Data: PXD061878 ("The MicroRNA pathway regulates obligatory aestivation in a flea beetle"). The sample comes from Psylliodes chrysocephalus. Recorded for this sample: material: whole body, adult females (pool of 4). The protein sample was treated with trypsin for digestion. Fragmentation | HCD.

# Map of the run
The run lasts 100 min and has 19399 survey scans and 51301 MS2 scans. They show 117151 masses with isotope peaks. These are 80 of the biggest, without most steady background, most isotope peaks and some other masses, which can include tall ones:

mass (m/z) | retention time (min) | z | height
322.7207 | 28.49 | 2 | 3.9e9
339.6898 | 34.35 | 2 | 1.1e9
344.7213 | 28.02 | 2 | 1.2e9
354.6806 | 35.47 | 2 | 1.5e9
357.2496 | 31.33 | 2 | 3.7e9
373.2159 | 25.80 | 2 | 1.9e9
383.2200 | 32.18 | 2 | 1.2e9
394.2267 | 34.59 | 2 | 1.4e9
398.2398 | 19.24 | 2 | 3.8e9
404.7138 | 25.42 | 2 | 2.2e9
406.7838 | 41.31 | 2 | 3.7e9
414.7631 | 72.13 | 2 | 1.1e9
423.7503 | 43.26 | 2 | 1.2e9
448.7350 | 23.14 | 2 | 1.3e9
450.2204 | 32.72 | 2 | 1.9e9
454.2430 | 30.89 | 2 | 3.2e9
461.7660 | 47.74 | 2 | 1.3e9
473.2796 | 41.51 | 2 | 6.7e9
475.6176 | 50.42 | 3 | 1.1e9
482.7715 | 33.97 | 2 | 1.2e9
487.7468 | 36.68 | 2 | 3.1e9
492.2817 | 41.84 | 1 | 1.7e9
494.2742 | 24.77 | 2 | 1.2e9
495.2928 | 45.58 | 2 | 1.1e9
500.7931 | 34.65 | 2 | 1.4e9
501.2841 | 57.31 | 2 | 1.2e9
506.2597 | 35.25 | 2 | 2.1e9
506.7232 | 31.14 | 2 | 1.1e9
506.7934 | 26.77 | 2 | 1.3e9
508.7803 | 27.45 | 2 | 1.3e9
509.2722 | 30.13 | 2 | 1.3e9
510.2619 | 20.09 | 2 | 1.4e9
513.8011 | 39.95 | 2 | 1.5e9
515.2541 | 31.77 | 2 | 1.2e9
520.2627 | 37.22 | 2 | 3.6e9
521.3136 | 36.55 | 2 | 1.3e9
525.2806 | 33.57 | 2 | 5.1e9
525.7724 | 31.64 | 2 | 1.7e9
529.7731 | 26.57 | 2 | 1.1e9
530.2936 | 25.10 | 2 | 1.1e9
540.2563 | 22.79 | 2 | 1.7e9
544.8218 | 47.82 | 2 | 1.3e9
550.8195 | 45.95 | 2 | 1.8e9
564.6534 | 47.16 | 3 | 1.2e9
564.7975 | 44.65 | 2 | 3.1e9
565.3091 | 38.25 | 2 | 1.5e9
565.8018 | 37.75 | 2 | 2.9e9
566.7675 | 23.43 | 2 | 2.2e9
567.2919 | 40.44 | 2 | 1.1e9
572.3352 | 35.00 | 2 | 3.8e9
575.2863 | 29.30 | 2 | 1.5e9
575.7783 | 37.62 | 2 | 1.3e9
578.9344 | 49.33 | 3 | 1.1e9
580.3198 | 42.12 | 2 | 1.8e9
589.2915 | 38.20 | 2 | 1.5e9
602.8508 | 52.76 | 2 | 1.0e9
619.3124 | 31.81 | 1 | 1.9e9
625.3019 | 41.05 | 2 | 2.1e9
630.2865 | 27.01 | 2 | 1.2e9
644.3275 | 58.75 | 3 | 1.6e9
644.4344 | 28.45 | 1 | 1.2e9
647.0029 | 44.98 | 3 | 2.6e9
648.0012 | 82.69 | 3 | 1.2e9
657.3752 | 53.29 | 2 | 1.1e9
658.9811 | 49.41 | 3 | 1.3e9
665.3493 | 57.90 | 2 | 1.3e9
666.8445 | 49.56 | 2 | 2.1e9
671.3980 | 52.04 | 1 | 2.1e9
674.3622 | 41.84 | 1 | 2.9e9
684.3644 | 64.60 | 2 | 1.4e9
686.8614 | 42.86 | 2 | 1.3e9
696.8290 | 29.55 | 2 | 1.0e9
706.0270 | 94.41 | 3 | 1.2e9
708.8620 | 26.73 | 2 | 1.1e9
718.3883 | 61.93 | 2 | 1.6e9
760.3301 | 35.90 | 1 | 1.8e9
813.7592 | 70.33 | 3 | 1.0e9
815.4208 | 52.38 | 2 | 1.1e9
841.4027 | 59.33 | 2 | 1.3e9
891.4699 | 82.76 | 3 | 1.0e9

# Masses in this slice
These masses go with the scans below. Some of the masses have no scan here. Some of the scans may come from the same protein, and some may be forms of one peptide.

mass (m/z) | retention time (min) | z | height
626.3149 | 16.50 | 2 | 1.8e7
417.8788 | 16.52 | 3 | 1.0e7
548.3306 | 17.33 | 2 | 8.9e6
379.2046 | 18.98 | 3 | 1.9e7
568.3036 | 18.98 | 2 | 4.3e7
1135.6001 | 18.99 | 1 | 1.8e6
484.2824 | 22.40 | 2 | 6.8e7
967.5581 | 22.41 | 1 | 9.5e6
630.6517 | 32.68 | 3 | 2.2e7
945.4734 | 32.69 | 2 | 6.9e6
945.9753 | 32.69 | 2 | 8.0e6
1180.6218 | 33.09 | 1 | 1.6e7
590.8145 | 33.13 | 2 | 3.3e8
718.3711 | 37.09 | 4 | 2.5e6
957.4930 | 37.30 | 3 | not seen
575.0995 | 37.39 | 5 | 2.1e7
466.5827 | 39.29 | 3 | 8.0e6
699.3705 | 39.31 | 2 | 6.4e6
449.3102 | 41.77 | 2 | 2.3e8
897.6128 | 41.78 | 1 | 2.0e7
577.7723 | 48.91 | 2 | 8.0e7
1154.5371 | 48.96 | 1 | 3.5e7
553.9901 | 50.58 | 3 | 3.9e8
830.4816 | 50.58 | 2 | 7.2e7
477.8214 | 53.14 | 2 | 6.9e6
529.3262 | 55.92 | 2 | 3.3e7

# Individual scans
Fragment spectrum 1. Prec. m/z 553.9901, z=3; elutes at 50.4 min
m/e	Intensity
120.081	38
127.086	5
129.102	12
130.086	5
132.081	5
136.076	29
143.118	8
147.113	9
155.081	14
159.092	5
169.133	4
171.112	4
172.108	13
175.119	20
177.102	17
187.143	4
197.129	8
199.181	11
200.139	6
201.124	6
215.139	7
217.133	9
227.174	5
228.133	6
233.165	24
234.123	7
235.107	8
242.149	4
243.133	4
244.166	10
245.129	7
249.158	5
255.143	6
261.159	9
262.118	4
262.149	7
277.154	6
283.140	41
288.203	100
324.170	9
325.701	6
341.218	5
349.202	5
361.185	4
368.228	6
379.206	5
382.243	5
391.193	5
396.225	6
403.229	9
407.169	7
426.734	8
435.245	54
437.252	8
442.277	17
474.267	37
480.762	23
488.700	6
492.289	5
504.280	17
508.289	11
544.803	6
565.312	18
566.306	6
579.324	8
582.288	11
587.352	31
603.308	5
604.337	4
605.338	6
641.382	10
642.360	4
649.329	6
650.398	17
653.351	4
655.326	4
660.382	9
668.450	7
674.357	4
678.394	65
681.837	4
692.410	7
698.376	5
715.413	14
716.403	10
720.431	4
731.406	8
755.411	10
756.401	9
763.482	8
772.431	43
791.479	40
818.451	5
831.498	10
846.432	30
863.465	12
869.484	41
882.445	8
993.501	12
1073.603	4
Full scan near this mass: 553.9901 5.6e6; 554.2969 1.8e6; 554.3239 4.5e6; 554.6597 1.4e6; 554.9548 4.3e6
Fragment ions: 175.119 y1 +R; 288.203 y2 +L; 403.229 y3 +D; 474.267 y4 +A; 587.352 y5 +I; 715.413 y6 +Q; 772.431 y7 +G; 869.484 y8 +P; 435.245 y8^2; 437.252 b4; 508.289 b5 +A; 565.312 b6 +G; 678.394 b7 +L; 791.479 b8 +I; 1073.603 b11 +PGQ; 349.202 y6-H2O^2; 755.411 y7-NH3; 426.734 y8-NH3^2; 660.382 b7-H2O; 650.398 a7; 763.482 a8; 127.086 internal-PG-CO; 143.118 internal-GL-CO; 155.081 internal-PG; 171.112 internal-GL; 199.181 internal-LI-CO; 201.124 internal-SL; 227.174 internal-LI; 242.149 internal-QI; 283.140 internal-PGQ; 379.206 internal-LHAG; 396.225 internal-IPGQ; 582.288 internal-PGQIAD
First choice: VSLHAGLIPGQIADLR
Est. probability: 99%
Source protein: Apolipophorin (PSYICH_LOCUS3168, A0A9P0CET2)

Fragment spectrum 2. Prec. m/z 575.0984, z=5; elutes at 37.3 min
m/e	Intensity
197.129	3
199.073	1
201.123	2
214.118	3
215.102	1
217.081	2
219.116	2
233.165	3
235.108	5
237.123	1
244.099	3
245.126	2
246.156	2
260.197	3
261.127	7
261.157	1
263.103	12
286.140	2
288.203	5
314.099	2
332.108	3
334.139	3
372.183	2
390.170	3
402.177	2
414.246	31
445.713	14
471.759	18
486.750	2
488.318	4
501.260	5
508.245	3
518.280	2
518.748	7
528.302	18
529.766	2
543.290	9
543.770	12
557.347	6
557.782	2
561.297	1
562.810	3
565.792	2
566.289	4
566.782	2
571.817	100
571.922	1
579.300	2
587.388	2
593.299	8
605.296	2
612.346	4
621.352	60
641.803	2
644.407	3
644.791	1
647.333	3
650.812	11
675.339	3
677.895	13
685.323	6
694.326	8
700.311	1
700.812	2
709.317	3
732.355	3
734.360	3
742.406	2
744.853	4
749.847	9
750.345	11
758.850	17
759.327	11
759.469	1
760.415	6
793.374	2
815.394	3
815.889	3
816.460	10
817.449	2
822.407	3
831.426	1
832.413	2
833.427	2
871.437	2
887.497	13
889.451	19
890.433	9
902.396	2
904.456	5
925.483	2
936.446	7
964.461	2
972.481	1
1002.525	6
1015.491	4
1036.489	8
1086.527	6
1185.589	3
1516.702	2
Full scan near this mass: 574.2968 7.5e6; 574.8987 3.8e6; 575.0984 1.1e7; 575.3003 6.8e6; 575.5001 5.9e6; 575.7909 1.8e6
Fragment ions: 414.246 y7^2; 471.759 y8^2 +D; 528.302 y9^2 +L; 571.817 y10^2 +S; 621.352 y11^2 +V; 677.895 y12^2 +I; 402.177 b3 +YTH; 902.396 b7; 1015.491 b8 +L; 508.245 b8^2; 1086.527 b9 +A; 543.770 b9^2; 1185.589 b10 +V; 593.299 b10^2; 650.812 b11^2 +D; 694.326 b12^2 +S; 1516.702 b13 +E; 758.850 b13^2; 815.394 b14^2 +I; 245.126 y2-NH3; 925.483 y8-NH3; 562.810 y10-H2O^2; 612.346 y11-H2O^2; 641.803 b11-H2O^2; 685.323 b12-H2O^2; 749.847 b13-H2O^2; 237.123 a2; 197.129 internal-PV; 199.073 internal-SE-H2O; 201.123 internal-SL; 215.102 internal-VD; 217.081 internal-SE; 286.140 internal-AVD; 314.099 internal-DSE-H2O; 332.108 internal-DSE; 750.345 b13-H2O^2 isotope; 815.889 b14^2 isotope
First choice: YTHNKEELAVDSEIVSLDNRPVVSR at M+1
Est. probability: 99%
Source protein: Apolipophorin (PSYICH_LOCUS3168, A0A9P0CET2)

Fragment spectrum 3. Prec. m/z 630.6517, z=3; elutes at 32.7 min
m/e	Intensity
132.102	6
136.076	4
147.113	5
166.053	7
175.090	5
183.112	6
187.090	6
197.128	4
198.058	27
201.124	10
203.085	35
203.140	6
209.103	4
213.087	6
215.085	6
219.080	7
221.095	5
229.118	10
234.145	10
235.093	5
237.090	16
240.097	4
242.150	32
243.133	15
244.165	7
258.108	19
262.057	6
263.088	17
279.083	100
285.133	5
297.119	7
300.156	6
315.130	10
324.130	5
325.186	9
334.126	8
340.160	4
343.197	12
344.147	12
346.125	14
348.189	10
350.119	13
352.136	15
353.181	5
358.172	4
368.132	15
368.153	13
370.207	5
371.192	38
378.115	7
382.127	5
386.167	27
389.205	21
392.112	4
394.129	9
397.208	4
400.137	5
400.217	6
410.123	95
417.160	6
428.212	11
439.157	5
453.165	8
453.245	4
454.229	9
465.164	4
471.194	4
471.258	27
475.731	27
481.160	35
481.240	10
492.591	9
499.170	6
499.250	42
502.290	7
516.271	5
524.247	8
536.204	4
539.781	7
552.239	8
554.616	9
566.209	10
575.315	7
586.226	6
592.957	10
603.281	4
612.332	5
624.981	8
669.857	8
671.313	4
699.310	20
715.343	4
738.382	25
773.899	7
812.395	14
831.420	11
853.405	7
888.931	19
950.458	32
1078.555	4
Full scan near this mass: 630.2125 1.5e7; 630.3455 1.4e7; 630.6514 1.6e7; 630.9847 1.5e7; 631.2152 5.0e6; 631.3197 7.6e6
Fragment ions: 147.113 y1 +K; 234.145 y2 +S; 348.189 y3 +N; 575.315 y5 +NI; 738.382 y6 +Y; 853.405 y7 +D; 950.458 y8 +P; 475.731 y8^2; 1078.555 y9 +K; 539.781 y9^2; 669.857 y11^2 +FL; 773.899 y13^2 +AH; 516.271 y13^3; 831.420 y14^2 +D; 554.616 y14^3; 888.931 y15^2 +D; 592.957 y15^3; 229.118 b2 +LD; 344.147 b3 +D; 552.239 b5 +AH; 699.310 b6 +F; 812.395 b7 +L; 715.343 b12^2; 201.124 a2; 524.247 a5; 671.313 a6; 624.981 p-NH3^3; 324.130 internal-DAH; 439.157 internal-DDAH; 603.281 internal-PDYNI; 136.076 imm(Y)
First choice: LDDAHFLKPDYNINSK
Est. probability: 99%
Source protein: Apolipophorin (PSYICH_LOCUS3168, A0A9P0CET2)

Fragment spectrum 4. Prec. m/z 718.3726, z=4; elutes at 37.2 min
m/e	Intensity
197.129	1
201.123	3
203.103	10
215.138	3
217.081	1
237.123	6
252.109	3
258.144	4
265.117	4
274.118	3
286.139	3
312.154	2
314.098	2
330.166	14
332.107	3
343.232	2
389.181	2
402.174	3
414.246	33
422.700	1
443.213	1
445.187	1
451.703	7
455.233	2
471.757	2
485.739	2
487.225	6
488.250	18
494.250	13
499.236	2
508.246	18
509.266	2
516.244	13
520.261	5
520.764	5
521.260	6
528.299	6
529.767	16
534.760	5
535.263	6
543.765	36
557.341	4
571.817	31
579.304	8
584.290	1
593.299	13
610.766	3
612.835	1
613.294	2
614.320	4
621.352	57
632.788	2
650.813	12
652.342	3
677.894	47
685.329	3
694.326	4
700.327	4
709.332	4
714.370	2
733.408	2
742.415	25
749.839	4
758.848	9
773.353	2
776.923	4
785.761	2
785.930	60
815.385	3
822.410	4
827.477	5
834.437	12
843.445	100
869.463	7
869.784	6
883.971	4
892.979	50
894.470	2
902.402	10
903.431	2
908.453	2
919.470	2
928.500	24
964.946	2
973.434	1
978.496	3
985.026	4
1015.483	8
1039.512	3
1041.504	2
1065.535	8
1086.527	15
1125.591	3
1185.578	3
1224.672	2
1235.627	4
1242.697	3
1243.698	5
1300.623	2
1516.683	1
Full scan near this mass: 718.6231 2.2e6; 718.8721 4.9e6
Fragment ions: 557.341 y5; 827.477 y7 +NR; 414.246 y7^2; 471.757 y8^2 +D; 528.299 y9^2 +L; 571.817 y10^2 +S; 621.352 y11^2 +V; 677.894 y12^2 +I; 742.415 y13^2 +E; 785.930 y14^2 +S; 843.445 y15^2 +D; 892.979 y16^2 +V; 928.500 y17^2 +A; 985.026 y18^2 +L; 785.761 y21^3 +KEE; 869.463 y23^3 +HN; 652.342 y23^4; 265.117 b2 +YT; 402.174 b3 +H; 773.353 b6 +NKE; 902.402 b7 +E; 451.703 b7^2; 1015.483 b8 +L; 508.246 b8^2; 1086.527 b9 +A; 543.765 b9^2; 1185.578 b10 +V; 593.299 b10^2; 1300.623 b11 +D; 650.813 b11^2; 694.326 b12^2 +S; 1516.683 b13 +E; 758.848 b13^2; 815.385 b14^2 +I; 908.453 b16^2 +VS; 1125.591 y10-NH3; 1224.672 y11-NH3; 612.835 y11-NH3^2; 733.408 y13-H2O^2; 776.923 y14-H2O^2; 834.437 y15-H2O^2; 883.971 y16-H2O^2; 499.236 b8-H2O^2; 534.760 b9-H2O^2; 584.290 b10-H2O^2; 685.329 b12-H2O^2; 749.839 b13-H2O^2; 237.123 a2; 197.129 internal-PV; 201.123 internal-SL; 217.081 internal-SE; 252.109 internal-HN; 258.144 internal-KE; 286.139 internal-AVD; 312.154 internal-SEI-H2O; 314.098 internal-DSE-H2O; 330.166 internal-SEI; 332.107 internal-DSE; 443.213 internal-EELA; 535.263 b9-H2O^2 isotope
First choice: YTHNKEELAVDSEIVSLDNRPVVSR
Est. probability: 99%
Source protein: Apolipophorin (PSYICH_LOCUS3168, A0A9P0CET2)

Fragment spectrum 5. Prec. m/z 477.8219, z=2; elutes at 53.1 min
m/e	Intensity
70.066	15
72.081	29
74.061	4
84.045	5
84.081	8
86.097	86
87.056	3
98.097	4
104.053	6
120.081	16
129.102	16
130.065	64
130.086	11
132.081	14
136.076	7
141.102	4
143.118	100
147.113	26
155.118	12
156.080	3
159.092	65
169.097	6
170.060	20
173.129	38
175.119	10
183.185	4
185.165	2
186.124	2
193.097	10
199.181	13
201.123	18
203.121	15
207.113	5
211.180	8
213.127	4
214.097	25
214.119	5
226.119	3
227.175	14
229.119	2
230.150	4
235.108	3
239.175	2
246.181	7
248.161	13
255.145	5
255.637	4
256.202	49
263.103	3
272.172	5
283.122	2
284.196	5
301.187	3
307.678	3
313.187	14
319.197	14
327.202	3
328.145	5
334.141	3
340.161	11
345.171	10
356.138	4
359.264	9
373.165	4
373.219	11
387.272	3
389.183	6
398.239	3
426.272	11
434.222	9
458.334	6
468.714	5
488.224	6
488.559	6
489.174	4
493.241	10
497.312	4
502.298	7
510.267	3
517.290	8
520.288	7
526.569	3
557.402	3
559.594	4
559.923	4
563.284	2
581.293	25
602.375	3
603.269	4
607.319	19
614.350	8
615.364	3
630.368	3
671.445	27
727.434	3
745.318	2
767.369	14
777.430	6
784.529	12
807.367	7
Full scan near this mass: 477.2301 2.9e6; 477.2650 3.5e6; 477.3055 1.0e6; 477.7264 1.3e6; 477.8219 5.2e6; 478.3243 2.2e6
Fragment ions: 147.113 y1 +K; 246.181 y2 +V; 359.264 y3 +I; 458.334 y4 +V; 557.402 y5 +V; 671.445 y6 +N; 784.529 y7 +L; 284.196 b2 +[+57.0215]-LL; 398.239 b3 +N; 497.312 b4 +V; 129.102 y1-H2O; 130.086 y1-NH3; 143.118 a1; 256.202 a2; 313.187 internal-NVV; 327.202 internal-LNV; 426.272 internal-LNVV; 72.081 imm(V); 84.081 imm(K-NH3); 86.097 imm(L/I); 87.056 imm(N)
First choice: [+57.0215]-LLNVVIVK
Est. probability: 75%
Source protein: Apolipophorin (PSYICH_LOCUS3168, A0A9P0CET2), if the peptide is right

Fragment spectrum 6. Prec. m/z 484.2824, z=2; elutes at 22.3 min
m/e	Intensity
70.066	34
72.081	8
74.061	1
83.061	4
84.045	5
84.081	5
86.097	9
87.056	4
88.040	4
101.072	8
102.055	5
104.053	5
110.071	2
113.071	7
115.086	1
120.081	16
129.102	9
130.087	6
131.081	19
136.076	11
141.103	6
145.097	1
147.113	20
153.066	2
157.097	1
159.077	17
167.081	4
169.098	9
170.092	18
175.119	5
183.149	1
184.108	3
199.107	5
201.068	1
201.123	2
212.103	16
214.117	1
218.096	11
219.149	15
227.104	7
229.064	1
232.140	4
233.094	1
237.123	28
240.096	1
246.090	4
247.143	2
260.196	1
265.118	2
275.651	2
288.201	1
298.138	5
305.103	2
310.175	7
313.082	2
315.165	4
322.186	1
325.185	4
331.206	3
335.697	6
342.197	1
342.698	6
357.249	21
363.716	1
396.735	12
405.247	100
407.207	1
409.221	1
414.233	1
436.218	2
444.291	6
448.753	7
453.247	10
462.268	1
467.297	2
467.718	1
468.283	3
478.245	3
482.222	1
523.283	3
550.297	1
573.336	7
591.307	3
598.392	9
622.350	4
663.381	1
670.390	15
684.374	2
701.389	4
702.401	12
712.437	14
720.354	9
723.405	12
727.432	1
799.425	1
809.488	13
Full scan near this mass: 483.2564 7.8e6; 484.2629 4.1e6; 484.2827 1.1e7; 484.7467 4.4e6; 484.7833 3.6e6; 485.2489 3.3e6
Fragment ions: 147.113 y1 +K; 260.196 y2 +L; 357.249 y3 +P; 598.392 y5 +LQ; 712.437 y6 +N; 809.488 y7 +P; 405.247 y7^2; 159.077 b2 +AS; 129.102 y1-H2O; 130.087 y1-NH3; 467.297 y4-H2O; 468.283 y4-NH3; 396.735 y7-NH3^2; 131.081 a2; 184.108 internal-PN-CO; 212.103 internal-PN; 325.185 internal-PNL; 453.247 internal-PNLQ; 550.297 internal-PNLQP; 663.381 internal-PNLQPL; 70.066 imm(P); 84.045 imm(Q-NH3); 84.081 imm(K-NH3); 86.097 imm(L/I); 87.056 imm(N); 101.072 imm(Q)
First choice: ASPNLQPLK
Est. probability: 99%
Source protein: Apolipophorin (PSYICH_LOCUS3168, A0A9P0CET2)
Probable co-eluting peptide: TYQELVGR (2+, m/z 483.26): 175.119 y1; 232.140 y2; 265.118 b2; 331.206 y3; 444.291 y4; 573.336 y5; 701.389 y6

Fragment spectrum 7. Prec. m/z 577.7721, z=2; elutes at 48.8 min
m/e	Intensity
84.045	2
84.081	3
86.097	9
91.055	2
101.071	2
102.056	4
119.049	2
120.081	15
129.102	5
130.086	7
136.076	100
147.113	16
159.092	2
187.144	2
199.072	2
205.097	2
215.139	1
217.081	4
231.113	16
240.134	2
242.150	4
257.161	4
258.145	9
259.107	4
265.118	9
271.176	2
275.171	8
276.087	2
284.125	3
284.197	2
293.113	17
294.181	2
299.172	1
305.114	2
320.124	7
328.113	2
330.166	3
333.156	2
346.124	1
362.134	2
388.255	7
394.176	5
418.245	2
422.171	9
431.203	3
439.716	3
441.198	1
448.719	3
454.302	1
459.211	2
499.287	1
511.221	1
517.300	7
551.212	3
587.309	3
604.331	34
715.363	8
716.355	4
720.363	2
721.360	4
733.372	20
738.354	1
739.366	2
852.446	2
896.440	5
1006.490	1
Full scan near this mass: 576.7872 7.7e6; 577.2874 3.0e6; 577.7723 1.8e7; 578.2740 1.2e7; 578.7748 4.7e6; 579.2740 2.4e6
Fragment ions: 147.113 y1 +K; 275.171 y2 +Q; 388.255 y3 +L; 517.300 y4 +E; 604.331 y5 +S; 733.372 y6 +E; 896.440 y7 +Y; 448.719 y7^2; 259.107 b2 +[-17.0265]-QF; 422.171 b3 +Y; 551.212 b4 +E; 129.102 y1-H2O; 130.086 y1-NH3; 257.161 y2-H2O; 258.145 y2-NH3; 499.287 y4-H2O; 587.309 y5-NH3; 715.363 y6-H2O; 439.716 y7-H2O^2; 84.045 a1; 231.113 a2; 394.176 a3; 199.072 internal-ES-H2O; 217.081 internal-ES; 242.150 internal-LQ; 265.118 internal-YE-CO; 293.113 internal-YE; 328.113 internal-ESE-H2O; 330.166 internal-SEL; 346.124 internal-ESE; 459.211 internal-ESEL; 84.081 imm(K-NH3); 86.097 imm(L/I); 101.071 imm(Q); 102.056 imm(E); 120.081 imm(F); 136.076 imm(Y)
First choice: [-17.0265]-QFYESELQK
Est. probability: 99%
Source protein: Apolipophorin (PSYICH_LOCUS3168, A0A9P0CET2)

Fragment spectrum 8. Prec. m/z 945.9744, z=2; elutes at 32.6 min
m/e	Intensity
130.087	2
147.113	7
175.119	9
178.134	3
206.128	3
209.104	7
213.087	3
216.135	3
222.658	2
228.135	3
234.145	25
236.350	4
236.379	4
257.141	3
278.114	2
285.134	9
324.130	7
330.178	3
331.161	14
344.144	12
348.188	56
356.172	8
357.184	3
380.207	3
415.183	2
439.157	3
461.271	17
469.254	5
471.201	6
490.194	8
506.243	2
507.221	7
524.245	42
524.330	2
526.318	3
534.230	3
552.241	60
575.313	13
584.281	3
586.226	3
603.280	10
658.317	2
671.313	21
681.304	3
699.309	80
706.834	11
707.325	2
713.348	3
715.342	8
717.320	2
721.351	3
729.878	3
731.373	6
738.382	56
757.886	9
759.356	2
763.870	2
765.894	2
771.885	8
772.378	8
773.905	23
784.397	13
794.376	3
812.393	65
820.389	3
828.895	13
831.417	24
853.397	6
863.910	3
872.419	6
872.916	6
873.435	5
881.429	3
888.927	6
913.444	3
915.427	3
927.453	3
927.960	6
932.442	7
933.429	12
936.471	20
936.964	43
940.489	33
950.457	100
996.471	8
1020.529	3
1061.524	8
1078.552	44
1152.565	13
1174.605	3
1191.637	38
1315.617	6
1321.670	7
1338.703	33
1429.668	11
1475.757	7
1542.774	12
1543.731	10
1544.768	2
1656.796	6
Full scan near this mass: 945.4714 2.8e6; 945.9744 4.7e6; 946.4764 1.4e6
Fragment ions: 147.113 y1 +K; 234.145 y2 +S; 348.188 y3 +N; 461.271 y4 +I; 575.313 y5 +N; 738.382 y6 +Y; 853.397 y7 +D; 950.457 y8 +P; 1078.552 y9 +K; 1191.637 y10 +L; 1338.703 y11 +F; 1475.757 y12 +H; 773.905 y13^2 +A; 831.417 y14^2 +D; 888.927 y15^2 +D; 344.144 b3 +LDD; 415.183 b4 +A; 552.241 b5 +H; 699.309 b6 +F; 812.393 b7 +L; 940.489 b8 +K; 1152.565 b10 +PD; 1315.617 b11 +Y; 658.317 b11^2; 1429.668 b12 +N; 715.342 b12^2; 1542.774 b13 +I; 771.885 b13^2; 1656.796 b14 +N; 828.895 b14^2; 872.419 b15^2 +S; 130.087 y1-NH3; 216.135 y2-H2O; 330.178 y3-H2O; 331.161 y3-NH3; 721.351 y6-NH3; 932.442 y8-H2O; 933.429 y8-NH3; 1061.524 y9-NH3; 1174.605 y10-NH3; 1321.670 y11-NH3; 729.878 y12-NH3^2; 534.230 b5-H2O; 681.304 b6-H2O; 794.376 b7-H2O; 706.834 b12-NH3^2; 820.389 b14-NH3^2; 863.910 b15-NH3^2; 524.245 a5; 671.313 a6; 784.397 a7; 936.471 p-H2O^2; 936.964 p-NH3^2; 209.104 internal-AH; 213.087 internal-PD; 228.135 internal-NI; 257.141 internal-HF-CO; 278.114 internal-YN; 285.134 internal-HF; 324.130 internal-DAH; 356.172 internal-AHF; 439.157 internal-DDAH; 469.254 internal-AHFL; 471.201 internal-DAHF; 490.194 internal-PDYN; 603.280 internal-PDYNI; 717.320 internal-PDYNIN; 872.916 b15^2 isotope
First choice: LDDAHFLKPDYNINSK at M+1
Est. probability: 99%
Source protein: Apolipophorin (PSYICH_LOCUS3168, A0A9P0CET2)

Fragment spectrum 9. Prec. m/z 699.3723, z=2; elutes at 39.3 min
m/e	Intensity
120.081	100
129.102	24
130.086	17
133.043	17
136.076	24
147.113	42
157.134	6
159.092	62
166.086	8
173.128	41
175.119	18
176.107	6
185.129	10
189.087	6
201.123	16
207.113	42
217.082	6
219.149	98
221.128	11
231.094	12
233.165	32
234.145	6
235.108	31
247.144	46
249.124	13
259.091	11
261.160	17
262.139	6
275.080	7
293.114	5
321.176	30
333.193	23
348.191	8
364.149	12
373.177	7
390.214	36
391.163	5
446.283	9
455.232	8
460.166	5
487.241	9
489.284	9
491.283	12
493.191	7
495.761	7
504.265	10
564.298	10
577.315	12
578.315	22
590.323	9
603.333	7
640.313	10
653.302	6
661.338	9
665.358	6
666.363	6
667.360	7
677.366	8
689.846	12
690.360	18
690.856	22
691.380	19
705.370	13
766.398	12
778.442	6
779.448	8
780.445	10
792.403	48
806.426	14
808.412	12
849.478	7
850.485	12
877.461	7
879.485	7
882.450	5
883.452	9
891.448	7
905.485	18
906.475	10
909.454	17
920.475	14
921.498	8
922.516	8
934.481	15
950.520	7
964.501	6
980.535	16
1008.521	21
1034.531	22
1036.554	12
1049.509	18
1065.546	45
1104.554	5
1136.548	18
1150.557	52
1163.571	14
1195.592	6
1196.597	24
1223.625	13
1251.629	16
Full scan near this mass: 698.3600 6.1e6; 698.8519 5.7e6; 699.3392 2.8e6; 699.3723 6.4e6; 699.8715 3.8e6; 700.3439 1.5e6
Fragment ions: 147.113 y1 +K; 333.193 y2 +W; 390.214 y3 +G; 489.284 y4 +V; 590.323 y5 +T; 879.485 y8 +AAF; 980.535 y9 +T; 661.338 b6; 808.412 b7 +F; 909.454 b8 +T; 455.232 b8^2; 1008.521 b9 +V; 1065.546 b10 +G; 1251.629 b11 +W; 129.102 y1-H2O; 130.086 y1-NH3; 1223.625 y11-H2O; 891.448 b8-H2O; 495.761 b9-H2O^2; 690.360 p-H2O^2; 690.856 p-NH3^2; 348.191 internal-FTV; 120.081 imm(F); 159.092 imm(W)
First choice: RFNTAAFTVGWK
Est. probability: 99%
Source protein: Apolipophorin (PSYICH_LOCUS3168, A0A9P0CET2)

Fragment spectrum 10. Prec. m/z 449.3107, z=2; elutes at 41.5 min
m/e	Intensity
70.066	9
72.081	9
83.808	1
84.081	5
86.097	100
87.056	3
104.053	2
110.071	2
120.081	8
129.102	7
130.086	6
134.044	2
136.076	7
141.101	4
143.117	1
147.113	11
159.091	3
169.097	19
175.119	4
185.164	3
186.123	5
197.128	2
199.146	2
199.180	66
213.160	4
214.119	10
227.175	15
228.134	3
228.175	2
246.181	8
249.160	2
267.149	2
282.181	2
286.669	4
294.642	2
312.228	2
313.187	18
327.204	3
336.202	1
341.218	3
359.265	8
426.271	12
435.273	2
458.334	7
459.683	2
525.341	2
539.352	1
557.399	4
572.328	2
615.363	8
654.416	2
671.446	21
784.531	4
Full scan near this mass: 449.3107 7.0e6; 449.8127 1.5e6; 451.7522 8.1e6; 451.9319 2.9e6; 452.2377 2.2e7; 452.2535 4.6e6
Fragment ions: 147.113 y1 +K; 246.181 y2 +V; 359.265 y3 +I; 458.334 y4 +V; 557.399 y5 +V; 671.446 y6 +N; 784.531 y7 +L; 227.175 b2 +LL; 341.218 b3 +N; 539.352 b5 +VV; 129.102 y1-H2O; 130.086 y1-NH3; 654.416 y6-NH3; 199.180 a2; 185.164 internal-VI-CO; 186.123 internal-NV-CO; 199.146 internal-VV; 213.160 internal-VI; 214.119 internal-NV; 228.134 internal-LN; 312.228 internal-VVI; 313.187 internal-NVV; 327.204 internal-LNV; 426.271 internal-LNVV; 72.081 imm(V); 84.081 imm(K-NH3); 86.097 imm(L/I); 87.056 imm(N)
First choice: LLNVVIVK
Est. probability: 99%
Source protein: Apolipophorin (PSYICH_LOCUS3168, A0A9P0CET2)

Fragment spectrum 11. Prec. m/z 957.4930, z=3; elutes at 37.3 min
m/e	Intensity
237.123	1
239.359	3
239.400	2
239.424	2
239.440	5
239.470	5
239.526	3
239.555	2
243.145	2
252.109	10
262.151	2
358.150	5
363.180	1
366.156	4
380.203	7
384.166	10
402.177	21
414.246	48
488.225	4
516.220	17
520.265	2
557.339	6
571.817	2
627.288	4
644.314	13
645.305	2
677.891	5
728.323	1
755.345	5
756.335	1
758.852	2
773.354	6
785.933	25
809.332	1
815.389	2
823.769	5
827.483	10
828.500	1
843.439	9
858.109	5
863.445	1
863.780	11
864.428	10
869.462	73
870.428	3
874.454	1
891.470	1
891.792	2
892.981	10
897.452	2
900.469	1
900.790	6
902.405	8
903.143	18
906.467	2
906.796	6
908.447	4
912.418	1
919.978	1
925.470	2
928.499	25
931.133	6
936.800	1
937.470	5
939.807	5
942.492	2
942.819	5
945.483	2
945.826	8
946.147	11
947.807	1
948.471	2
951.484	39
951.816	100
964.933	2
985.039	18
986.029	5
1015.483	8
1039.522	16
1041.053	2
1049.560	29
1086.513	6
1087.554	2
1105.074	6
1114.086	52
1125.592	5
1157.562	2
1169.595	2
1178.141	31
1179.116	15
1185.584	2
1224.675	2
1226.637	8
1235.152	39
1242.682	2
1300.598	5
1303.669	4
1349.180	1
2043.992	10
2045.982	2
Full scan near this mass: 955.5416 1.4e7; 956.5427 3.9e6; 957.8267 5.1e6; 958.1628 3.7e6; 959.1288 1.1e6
The same neutral mass as scan 4, at another charge and at about the same time. Recurring here: scan 4's y7^2, y10^2, y12^2, y14^2, y15^2, y16^2, y17^2 and y18^2.
Fragment ions: 262.151 y2 +SR; 557.339 y5 +PVV; 827.483 y7 +NR; 414.246 y7^2; 571.817 y10^2 +SLD; 677.891 y12^2 +IV; 785.933 y14^2 +SE; 843.439 y15^2 +D; 892.981 y16^2 +V; 928.499 y17^2 +A; 985.039 y18^2 +L; 1049.560 y19^2 +E; 1114.086 y20^2 +E; 1178.141 y21^2 +K; 1235.152 y22^2 +N; 823.769 y22^3; 1303.669 y23^2 +H; 903.143 y24^3 +T; 402.177 b3 +YTH; 516.220 b4 +N; 644.314 b5 +K; 773.354 b6 +E; 902.405 b7 +E; 1015.483 b8 +L; 1086.513 b9 +A; 1185.584 b10 +V; 1300.598 b11 +D; 758.852 b13^2 +SE; 815.389 b14^2 +I; 908.447 b16^2 +VS; 2043.992 b18 +LD; 1157.562 b20^2 +NR; 925.470 y8-NH3; 1125.592 y10-NH3; 1224.675 y11-NH3; 919.978 y17-NH3^2; 1041.053 y19-NH3^2; 1105.074 y20-H2O^2; 1169.595 y21-NH3^2; 1226.637 y22-NH3^2; 384.166 b3-H2O; 627.288 b5-NH3; 755.345 b6-H2O; 756.335 b6-NH3; 237.123 a2; 488.225 a4; 951.484 p-H2O^3; 951.816 p-NH3^3; 243.145 internal-NK; 252.109 internal-HN; 380.203 internal-HNK
First choice: YTHNKEELAVDSEIVSLDNRPVVSR
Est. probability: 99%
Source protein: Apolipophorin (PSYICH_LOCUS3168, A0A9P0CET2)

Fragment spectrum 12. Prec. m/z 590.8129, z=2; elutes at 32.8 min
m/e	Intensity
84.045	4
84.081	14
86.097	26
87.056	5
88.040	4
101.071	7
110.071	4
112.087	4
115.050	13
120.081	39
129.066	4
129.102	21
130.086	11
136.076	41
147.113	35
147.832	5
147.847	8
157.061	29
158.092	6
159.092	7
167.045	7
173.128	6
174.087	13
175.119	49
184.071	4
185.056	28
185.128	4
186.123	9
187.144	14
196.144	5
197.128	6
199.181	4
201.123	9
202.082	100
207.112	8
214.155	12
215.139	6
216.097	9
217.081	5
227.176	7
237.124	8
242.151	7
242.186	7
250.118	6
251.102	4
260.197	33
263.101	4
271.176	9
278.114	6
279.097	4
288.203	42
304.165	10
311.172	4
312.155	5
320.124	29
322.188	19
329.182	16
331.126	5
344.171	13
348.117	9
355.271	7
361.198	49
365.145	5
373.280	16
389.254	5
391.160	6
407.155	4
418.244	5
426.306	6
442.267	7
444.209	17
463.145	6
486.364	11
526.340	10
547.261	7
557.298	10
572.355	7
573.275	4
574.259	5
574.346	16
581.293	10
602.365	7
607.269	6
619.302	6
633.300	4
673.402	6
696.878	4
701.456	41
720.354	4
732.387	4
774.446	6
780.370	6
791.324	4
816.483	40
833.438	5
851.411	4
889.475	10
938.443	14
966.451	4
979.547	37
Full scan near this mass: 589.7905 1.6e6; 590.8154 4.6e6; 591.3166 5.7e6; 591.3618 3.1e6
Fragment ions: 147.113 y1 +K; 260.197 y2 +L; 373.280 y3 +I; 486.364 y4 +L; 701.456 y6 +SQ; 816.483 y7 +D; 979.547 y8 +Y; 202.082 b2 +SN; 365.145 b3 +Y; 129.102 y1-H2O; 130.086 y1-NH3; 242.186 y2-H2O; 355.271 y3-H2O; 184.071 b2-H2O; 185.056 b2-NH3; 348.117 b3-NH3; 463.145 b4-NH3; 791.324 b7-NH3; 174.087 a2; 311.172 internal-SQL-H2O; 329.182 internal-SQL; 331.126 internal-DSQ; 442.267 internal-SQLI; 444.209 internal-DSQL; 84.045 imm(Q-NH3); 84.081 imm(K-NH3); 86.097 imm(L/I); 87.056 imm(N); 88.040 imm(D); 101.071 imm(Q); 136.076 imm(Y)
First choice: SNYDSQLILK
Est. probability: 99%
Source protein: Apolipophorin (PSYICH_LOCUS3168, A0A9P0CET2)

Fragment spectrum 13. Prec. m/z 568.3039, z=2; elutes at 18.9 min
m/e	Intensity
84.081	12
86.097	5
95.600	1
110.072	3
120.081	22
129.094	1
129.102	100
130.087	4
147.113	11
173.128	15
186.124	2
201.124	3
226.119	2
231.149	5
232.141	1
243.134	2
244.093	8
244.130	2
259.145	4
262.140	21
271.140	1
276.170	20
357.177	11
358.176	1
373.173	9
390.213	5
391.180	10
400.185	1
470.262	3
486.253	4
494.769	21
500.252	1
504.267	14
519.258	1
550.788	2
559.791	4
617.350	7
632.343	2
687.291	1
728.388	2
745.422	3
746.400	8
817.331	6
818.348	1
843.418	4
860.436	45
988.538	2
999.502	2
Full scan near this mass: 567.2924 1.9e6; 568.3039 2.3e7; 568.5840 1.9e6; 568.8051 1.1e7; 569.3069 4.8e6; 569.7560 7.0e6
Fragment ions: 147.113 y1 +K; 262.140 y2 +D; 391.180 y3 +E; 504.267 y4 +I; 617.350 y5 +I; 746.400 y6 +E; 860.436 y7 +N; 988.538 y8 +K; 494.769 y8^2; 276.170 b2 +FK; 390.213 b3 +N; 519.258 b4 +E; 632.343 b5 +I; 745.422 b6 +I; 129.102 y1-H2O; 130.087 y1-NH3; 244.130 y2-H2O; 373.173 y3-H2O; 486.253 y4-H2O; 259.145 b2-NH3; 559.791 p-NH3^2; 243.134 internal-EI; 244.093 internal-NE; 357.177 internal-NEI; 470.262 internal-NEII; 84.081 imm(K-NH3); 86.097 imm(L/I); 120.081 imm(F)
First choice: FKNEIIEDK
Est. probability: 99%
Source protein: Apolipophorin (PSYICH_LOCUS3168, A0A9P0CET2)

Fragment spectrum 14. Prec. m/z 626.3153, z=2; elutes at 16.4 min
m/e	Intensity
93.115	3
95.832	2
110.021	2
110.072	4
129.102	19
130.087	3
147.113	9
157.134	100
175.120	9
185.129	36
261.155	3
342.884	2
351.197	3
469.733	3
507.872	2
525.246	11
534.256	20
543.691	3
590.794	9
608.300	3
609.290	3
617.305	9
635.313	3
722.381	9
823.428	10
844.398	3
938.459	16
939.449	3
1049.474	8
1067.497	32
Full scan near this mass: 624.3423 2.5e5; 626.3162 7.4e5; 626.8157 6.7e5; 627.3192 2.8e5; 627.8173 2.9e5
Fragment ions: 147.113 y1 +K; 261.155 y2 +N; 722.381 y6; 823.428 y7 +T; 938.459 y8 +D; 469.733 y8^2; 1067.497 y9 +E; 534.256 y9^2; 590.794 y10^2 +I; 185.129 b2 +AI; 844.398 b8; 129.102 y1-H2O; 130.087 y1-NH3; 1049.474 y9-H2O; 525.246 y9-H2O^2; 157.134 a2; 617.305 p-H2O^2
First choice: AIEDTGKEFNK
Est. probability: 99%
Source protein: Apolipophorin (PSYICH_LOCUS3168, A0A9P0CET2)

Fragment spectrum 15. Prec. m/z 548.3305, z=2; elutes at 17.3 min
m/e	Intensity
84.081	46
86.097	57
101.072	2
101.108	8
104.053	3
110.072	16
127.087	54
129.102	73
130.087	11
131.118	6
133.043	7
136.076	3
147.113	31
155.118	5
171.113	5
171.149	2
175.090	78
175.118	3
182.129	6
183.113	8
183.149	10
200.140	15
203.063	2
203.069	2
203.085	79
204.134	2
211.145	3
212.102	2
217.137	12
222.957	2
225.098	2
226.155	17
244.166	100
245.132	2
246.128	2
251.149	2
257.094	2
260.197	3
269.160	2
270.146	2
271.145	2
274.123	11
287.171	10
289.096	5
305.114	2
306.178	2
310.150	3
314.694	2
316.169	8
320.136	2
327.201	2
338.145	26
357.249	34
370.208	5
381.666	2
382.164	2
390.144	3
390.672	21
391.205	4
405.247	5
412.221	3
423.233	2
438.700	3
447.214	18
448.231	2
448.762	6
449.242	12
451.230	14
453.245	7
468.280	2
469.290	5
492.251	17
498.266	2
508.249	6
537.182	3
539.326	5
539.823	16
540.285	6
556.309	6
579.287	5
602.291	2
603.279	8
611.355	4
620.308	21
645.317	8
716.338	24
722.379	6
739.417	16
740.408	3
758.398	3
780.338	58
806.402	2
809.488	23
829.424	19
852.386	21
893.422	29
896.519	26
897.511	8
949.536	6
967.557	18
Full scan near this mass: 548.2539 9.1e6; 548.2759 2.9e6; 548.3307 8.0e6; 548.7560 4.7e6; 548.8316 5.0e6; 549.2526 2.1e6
Compared with scan 6, this peptide measures about 128.10 Da heavier. The peaks in common include that scan's y1, y2, y3, y7 and y7^2. Moved by the same mass: scan 6's b2 to 287.171 (b3 here).
Fragment ions: 147.113 y1 +K; 260.197 y2 +L; 357.249 y3 +P; 809.488 y7; 405.247 y7^2; 896.519 y8 +S; 448.762 y8^2; 967.557 y9 +A; 200.140 b2 +KA; 287.171 b3 +S; 498.266 b5 +PN; 611.355 b6 +L; 306.178 b6^2; 370.208 b7^2 +Q; 129.102 y1-H2O; 130.087 y1-NH3; 468.280 y4-NH3; 182.129 b2-H2O; 183.113 b2-NH3; 269.160 b3-H2O; 270.146 b3-NH3; 722.379 b7-NH3; 101.108 a1; 539.326 p-H2O^2; 412.221 internal-SPNL; 453.245 internal-PNLQ; 84.081 imm(K-NH3); 86.097 imm(L/I); 101.072 imm(Q)
First choice: KASPNLQPLK
Est. probability: 99%
Source protein: Apolipophorin (PSYICH_LOCUS3168, A0A9P0CET2)
Probable co-eluting peptide: AMIC[+57.0215]QTM[+15.9949]PK (2+, m/z 548.25): 203.085 b2; 244.166 y2; 316.169 b3; 492.251 y4; 620.308 y5; 780.338 y6; 893.422 y7

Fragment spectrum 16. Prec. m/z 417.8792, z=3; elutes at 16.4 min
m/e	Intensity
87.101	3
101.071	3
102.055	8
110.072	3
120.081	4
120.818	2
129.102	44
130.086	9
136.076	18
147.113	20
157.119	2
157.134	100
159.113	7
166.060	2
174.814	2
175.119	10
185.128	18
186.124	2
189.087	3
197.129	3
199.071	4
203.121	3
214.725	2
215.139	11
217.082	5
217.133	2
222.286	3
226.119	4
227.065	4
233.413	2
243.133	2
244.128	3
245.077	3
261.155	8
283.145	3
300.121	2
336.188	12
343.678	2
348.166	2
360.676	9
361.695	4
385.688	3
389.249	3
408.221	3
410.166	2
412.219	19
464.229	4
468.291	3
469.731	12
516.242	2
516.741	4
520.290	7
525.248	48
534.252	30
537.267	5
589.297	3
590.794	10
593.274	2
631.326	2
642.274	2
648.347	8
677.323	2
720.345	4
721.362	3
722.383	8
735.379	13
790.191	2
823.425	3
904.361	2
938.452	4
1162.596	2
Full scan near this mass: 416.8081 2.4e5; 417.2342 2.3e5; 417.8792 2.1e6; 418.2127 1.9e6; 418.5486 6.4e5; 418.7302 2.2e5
Same neutral mass as scan 14, at another charge and at about the same time. Recurring here: that scan's y1, y2, y6, y7, y8, y8^2, y9^2 and y10^2.
Fragment ions: 147.113 y1 +K; 261.155 y2 +N; 408.221 y3 +F; 537.267 y4 +E; 722.383 y6 +GK; 361.695 y6^2; 823.425 y7 +T; 412.219 y7^2; 938.452 y8 +D; 469.731 y8^2; 534.252 y9^2 +E; 590.794 y10^2 +I; 185.128 b2 +AI; 129.102 y1-H2O; 130.086 y1-NH3; 244.128 y2-NH3; 525.248 y9-H2O^2; 157.134 a2; 186.124 internal-GK; 189.087 internal-DT-CO; 199.071 internal-DT-H2O; 215.139 internal-IE-CO; 217.082 internal-DT; 227.065 internal-ED-H2O; 243.133 internal-IE; 245.077 internal-ED; 102.055 imm(E); 120.081 imm(F)
First choice: AIEDTGKEFNK
Est. probability: 99%
Source protein: Apolipophorin (PSYICH_LOCUS3168, A0A9P0CET2)

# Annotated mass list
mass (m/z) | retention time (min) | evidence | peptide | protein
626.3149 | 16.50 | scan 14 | AIEDTGKEFNK | Apolipophorin (A0A9P0CET2)
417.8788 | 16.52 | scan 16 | AIEDTGKEFNK | Apolipophorin (A0A9P0CET2)
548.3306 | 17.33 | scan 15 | KASPNLQPLK | Apolipophorin (A0A9P0CET2)
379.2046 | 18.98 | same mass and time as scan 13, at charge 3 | FKNEIIEDK | Apolipophorin (A0A9P0CET2)
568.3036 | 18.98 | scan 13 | FKNEIIEDK | Apolipophorin (A0A9P0CET2)
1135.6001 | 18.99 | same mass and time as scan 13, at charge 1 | FKNEIIEDK | Apolipophorin (A0A9P0CET2)
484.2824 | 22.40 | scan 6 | ASPNLQPLK | Apolipophorin (A0A9P0CET2)
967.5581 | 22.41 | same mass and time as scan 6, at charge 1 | ASPNLQPLK | Apolipophorin (A0A9P0CET2)
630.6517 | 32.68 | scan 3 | LDDAHFLKPDYNINSK | Apolipophorin (A0A9P0CET2)
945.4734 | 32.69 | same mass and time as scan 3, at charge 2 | LDDAHFLKPDYNINSK | Apolipophorin (A0A9P0CET2)
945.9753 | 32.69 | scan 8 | LDDAHFLKPDYNINSK at M+1 | Apolipophorin (A0A9P0CET2)
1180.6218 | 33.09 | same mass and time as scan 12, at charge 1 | SNYDSQLILK | Apolipophorin (A0A9P0CET2)
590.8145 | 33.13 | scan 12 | SNYDSQLILK | Apolipophorin (A0A9P0CET2)
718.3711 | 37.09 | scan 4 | YTHNKEELAVDSEIVSLDNRPVVSR | Apolipophorin (A0A9P0CET2)
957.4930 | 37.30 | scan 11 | YTHNKEELAVDSEIVSLDNRPVVSR | Apolipophorin (A0A9P0CET2)
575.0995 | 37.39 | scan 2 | YTHNKEELAVDSEIVSLDNRPVVSR at M+1 | Apolipophorin (A0A9P0CET2)
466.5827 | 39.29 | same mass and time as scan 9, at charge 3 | RFNTAAFTVGWK | Apolipophorin (A0A9P0CET2)
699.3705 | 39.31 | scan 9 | RFNTAAFTVGWK | Apolipophorin (A0A9P0CET2)
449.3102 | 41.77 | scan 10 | LLNVVIVK | Apolipophorin (A0A9P0CET2)
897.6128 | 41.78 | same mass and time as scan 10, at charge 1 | LLNVVIVK | Apolipophorin (A0A9P0CET2)
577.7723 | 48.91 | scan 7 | [-17.0265]-QFYESELQK | Apolipophorin (A0A9P0CET2)
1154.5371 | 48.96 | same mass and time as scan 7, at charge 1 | [-17.0265]-QFYESELQK | Apolipophorin (A0A9P0CET2)
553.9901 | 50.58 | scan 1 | VSLHAGLIPGQIADLR | Apolipophorin (A0A9P0CET2)
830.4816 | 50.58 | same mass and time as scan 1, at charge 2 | VSLHAGLIPGQIADLR | Apolipophorin (A0A9P0CET2)
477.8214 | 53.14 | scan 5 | [+57.0215]-LLNVVIVK (uncertain) | Apolipophorin (A0A9P0CET2), if the peptide is right
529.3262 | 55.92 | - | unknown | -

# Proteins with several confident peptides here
- Scans 1, 2, 3, 4, 6, 7, 8, 9, 10, 11, 12, 13, 14, 15 and 16: 11 peptides of Apolipophorin (PSYICH_LOCUS3168, A0A9P0CET2). These scans cover residues 2306-2315, 2327-2334, 2339-2363, 2368-2379, 2386-2401, 2420-2435, 2454-2464 and 2479-2506 of its 3356 residues. Scan 5 may belong here too.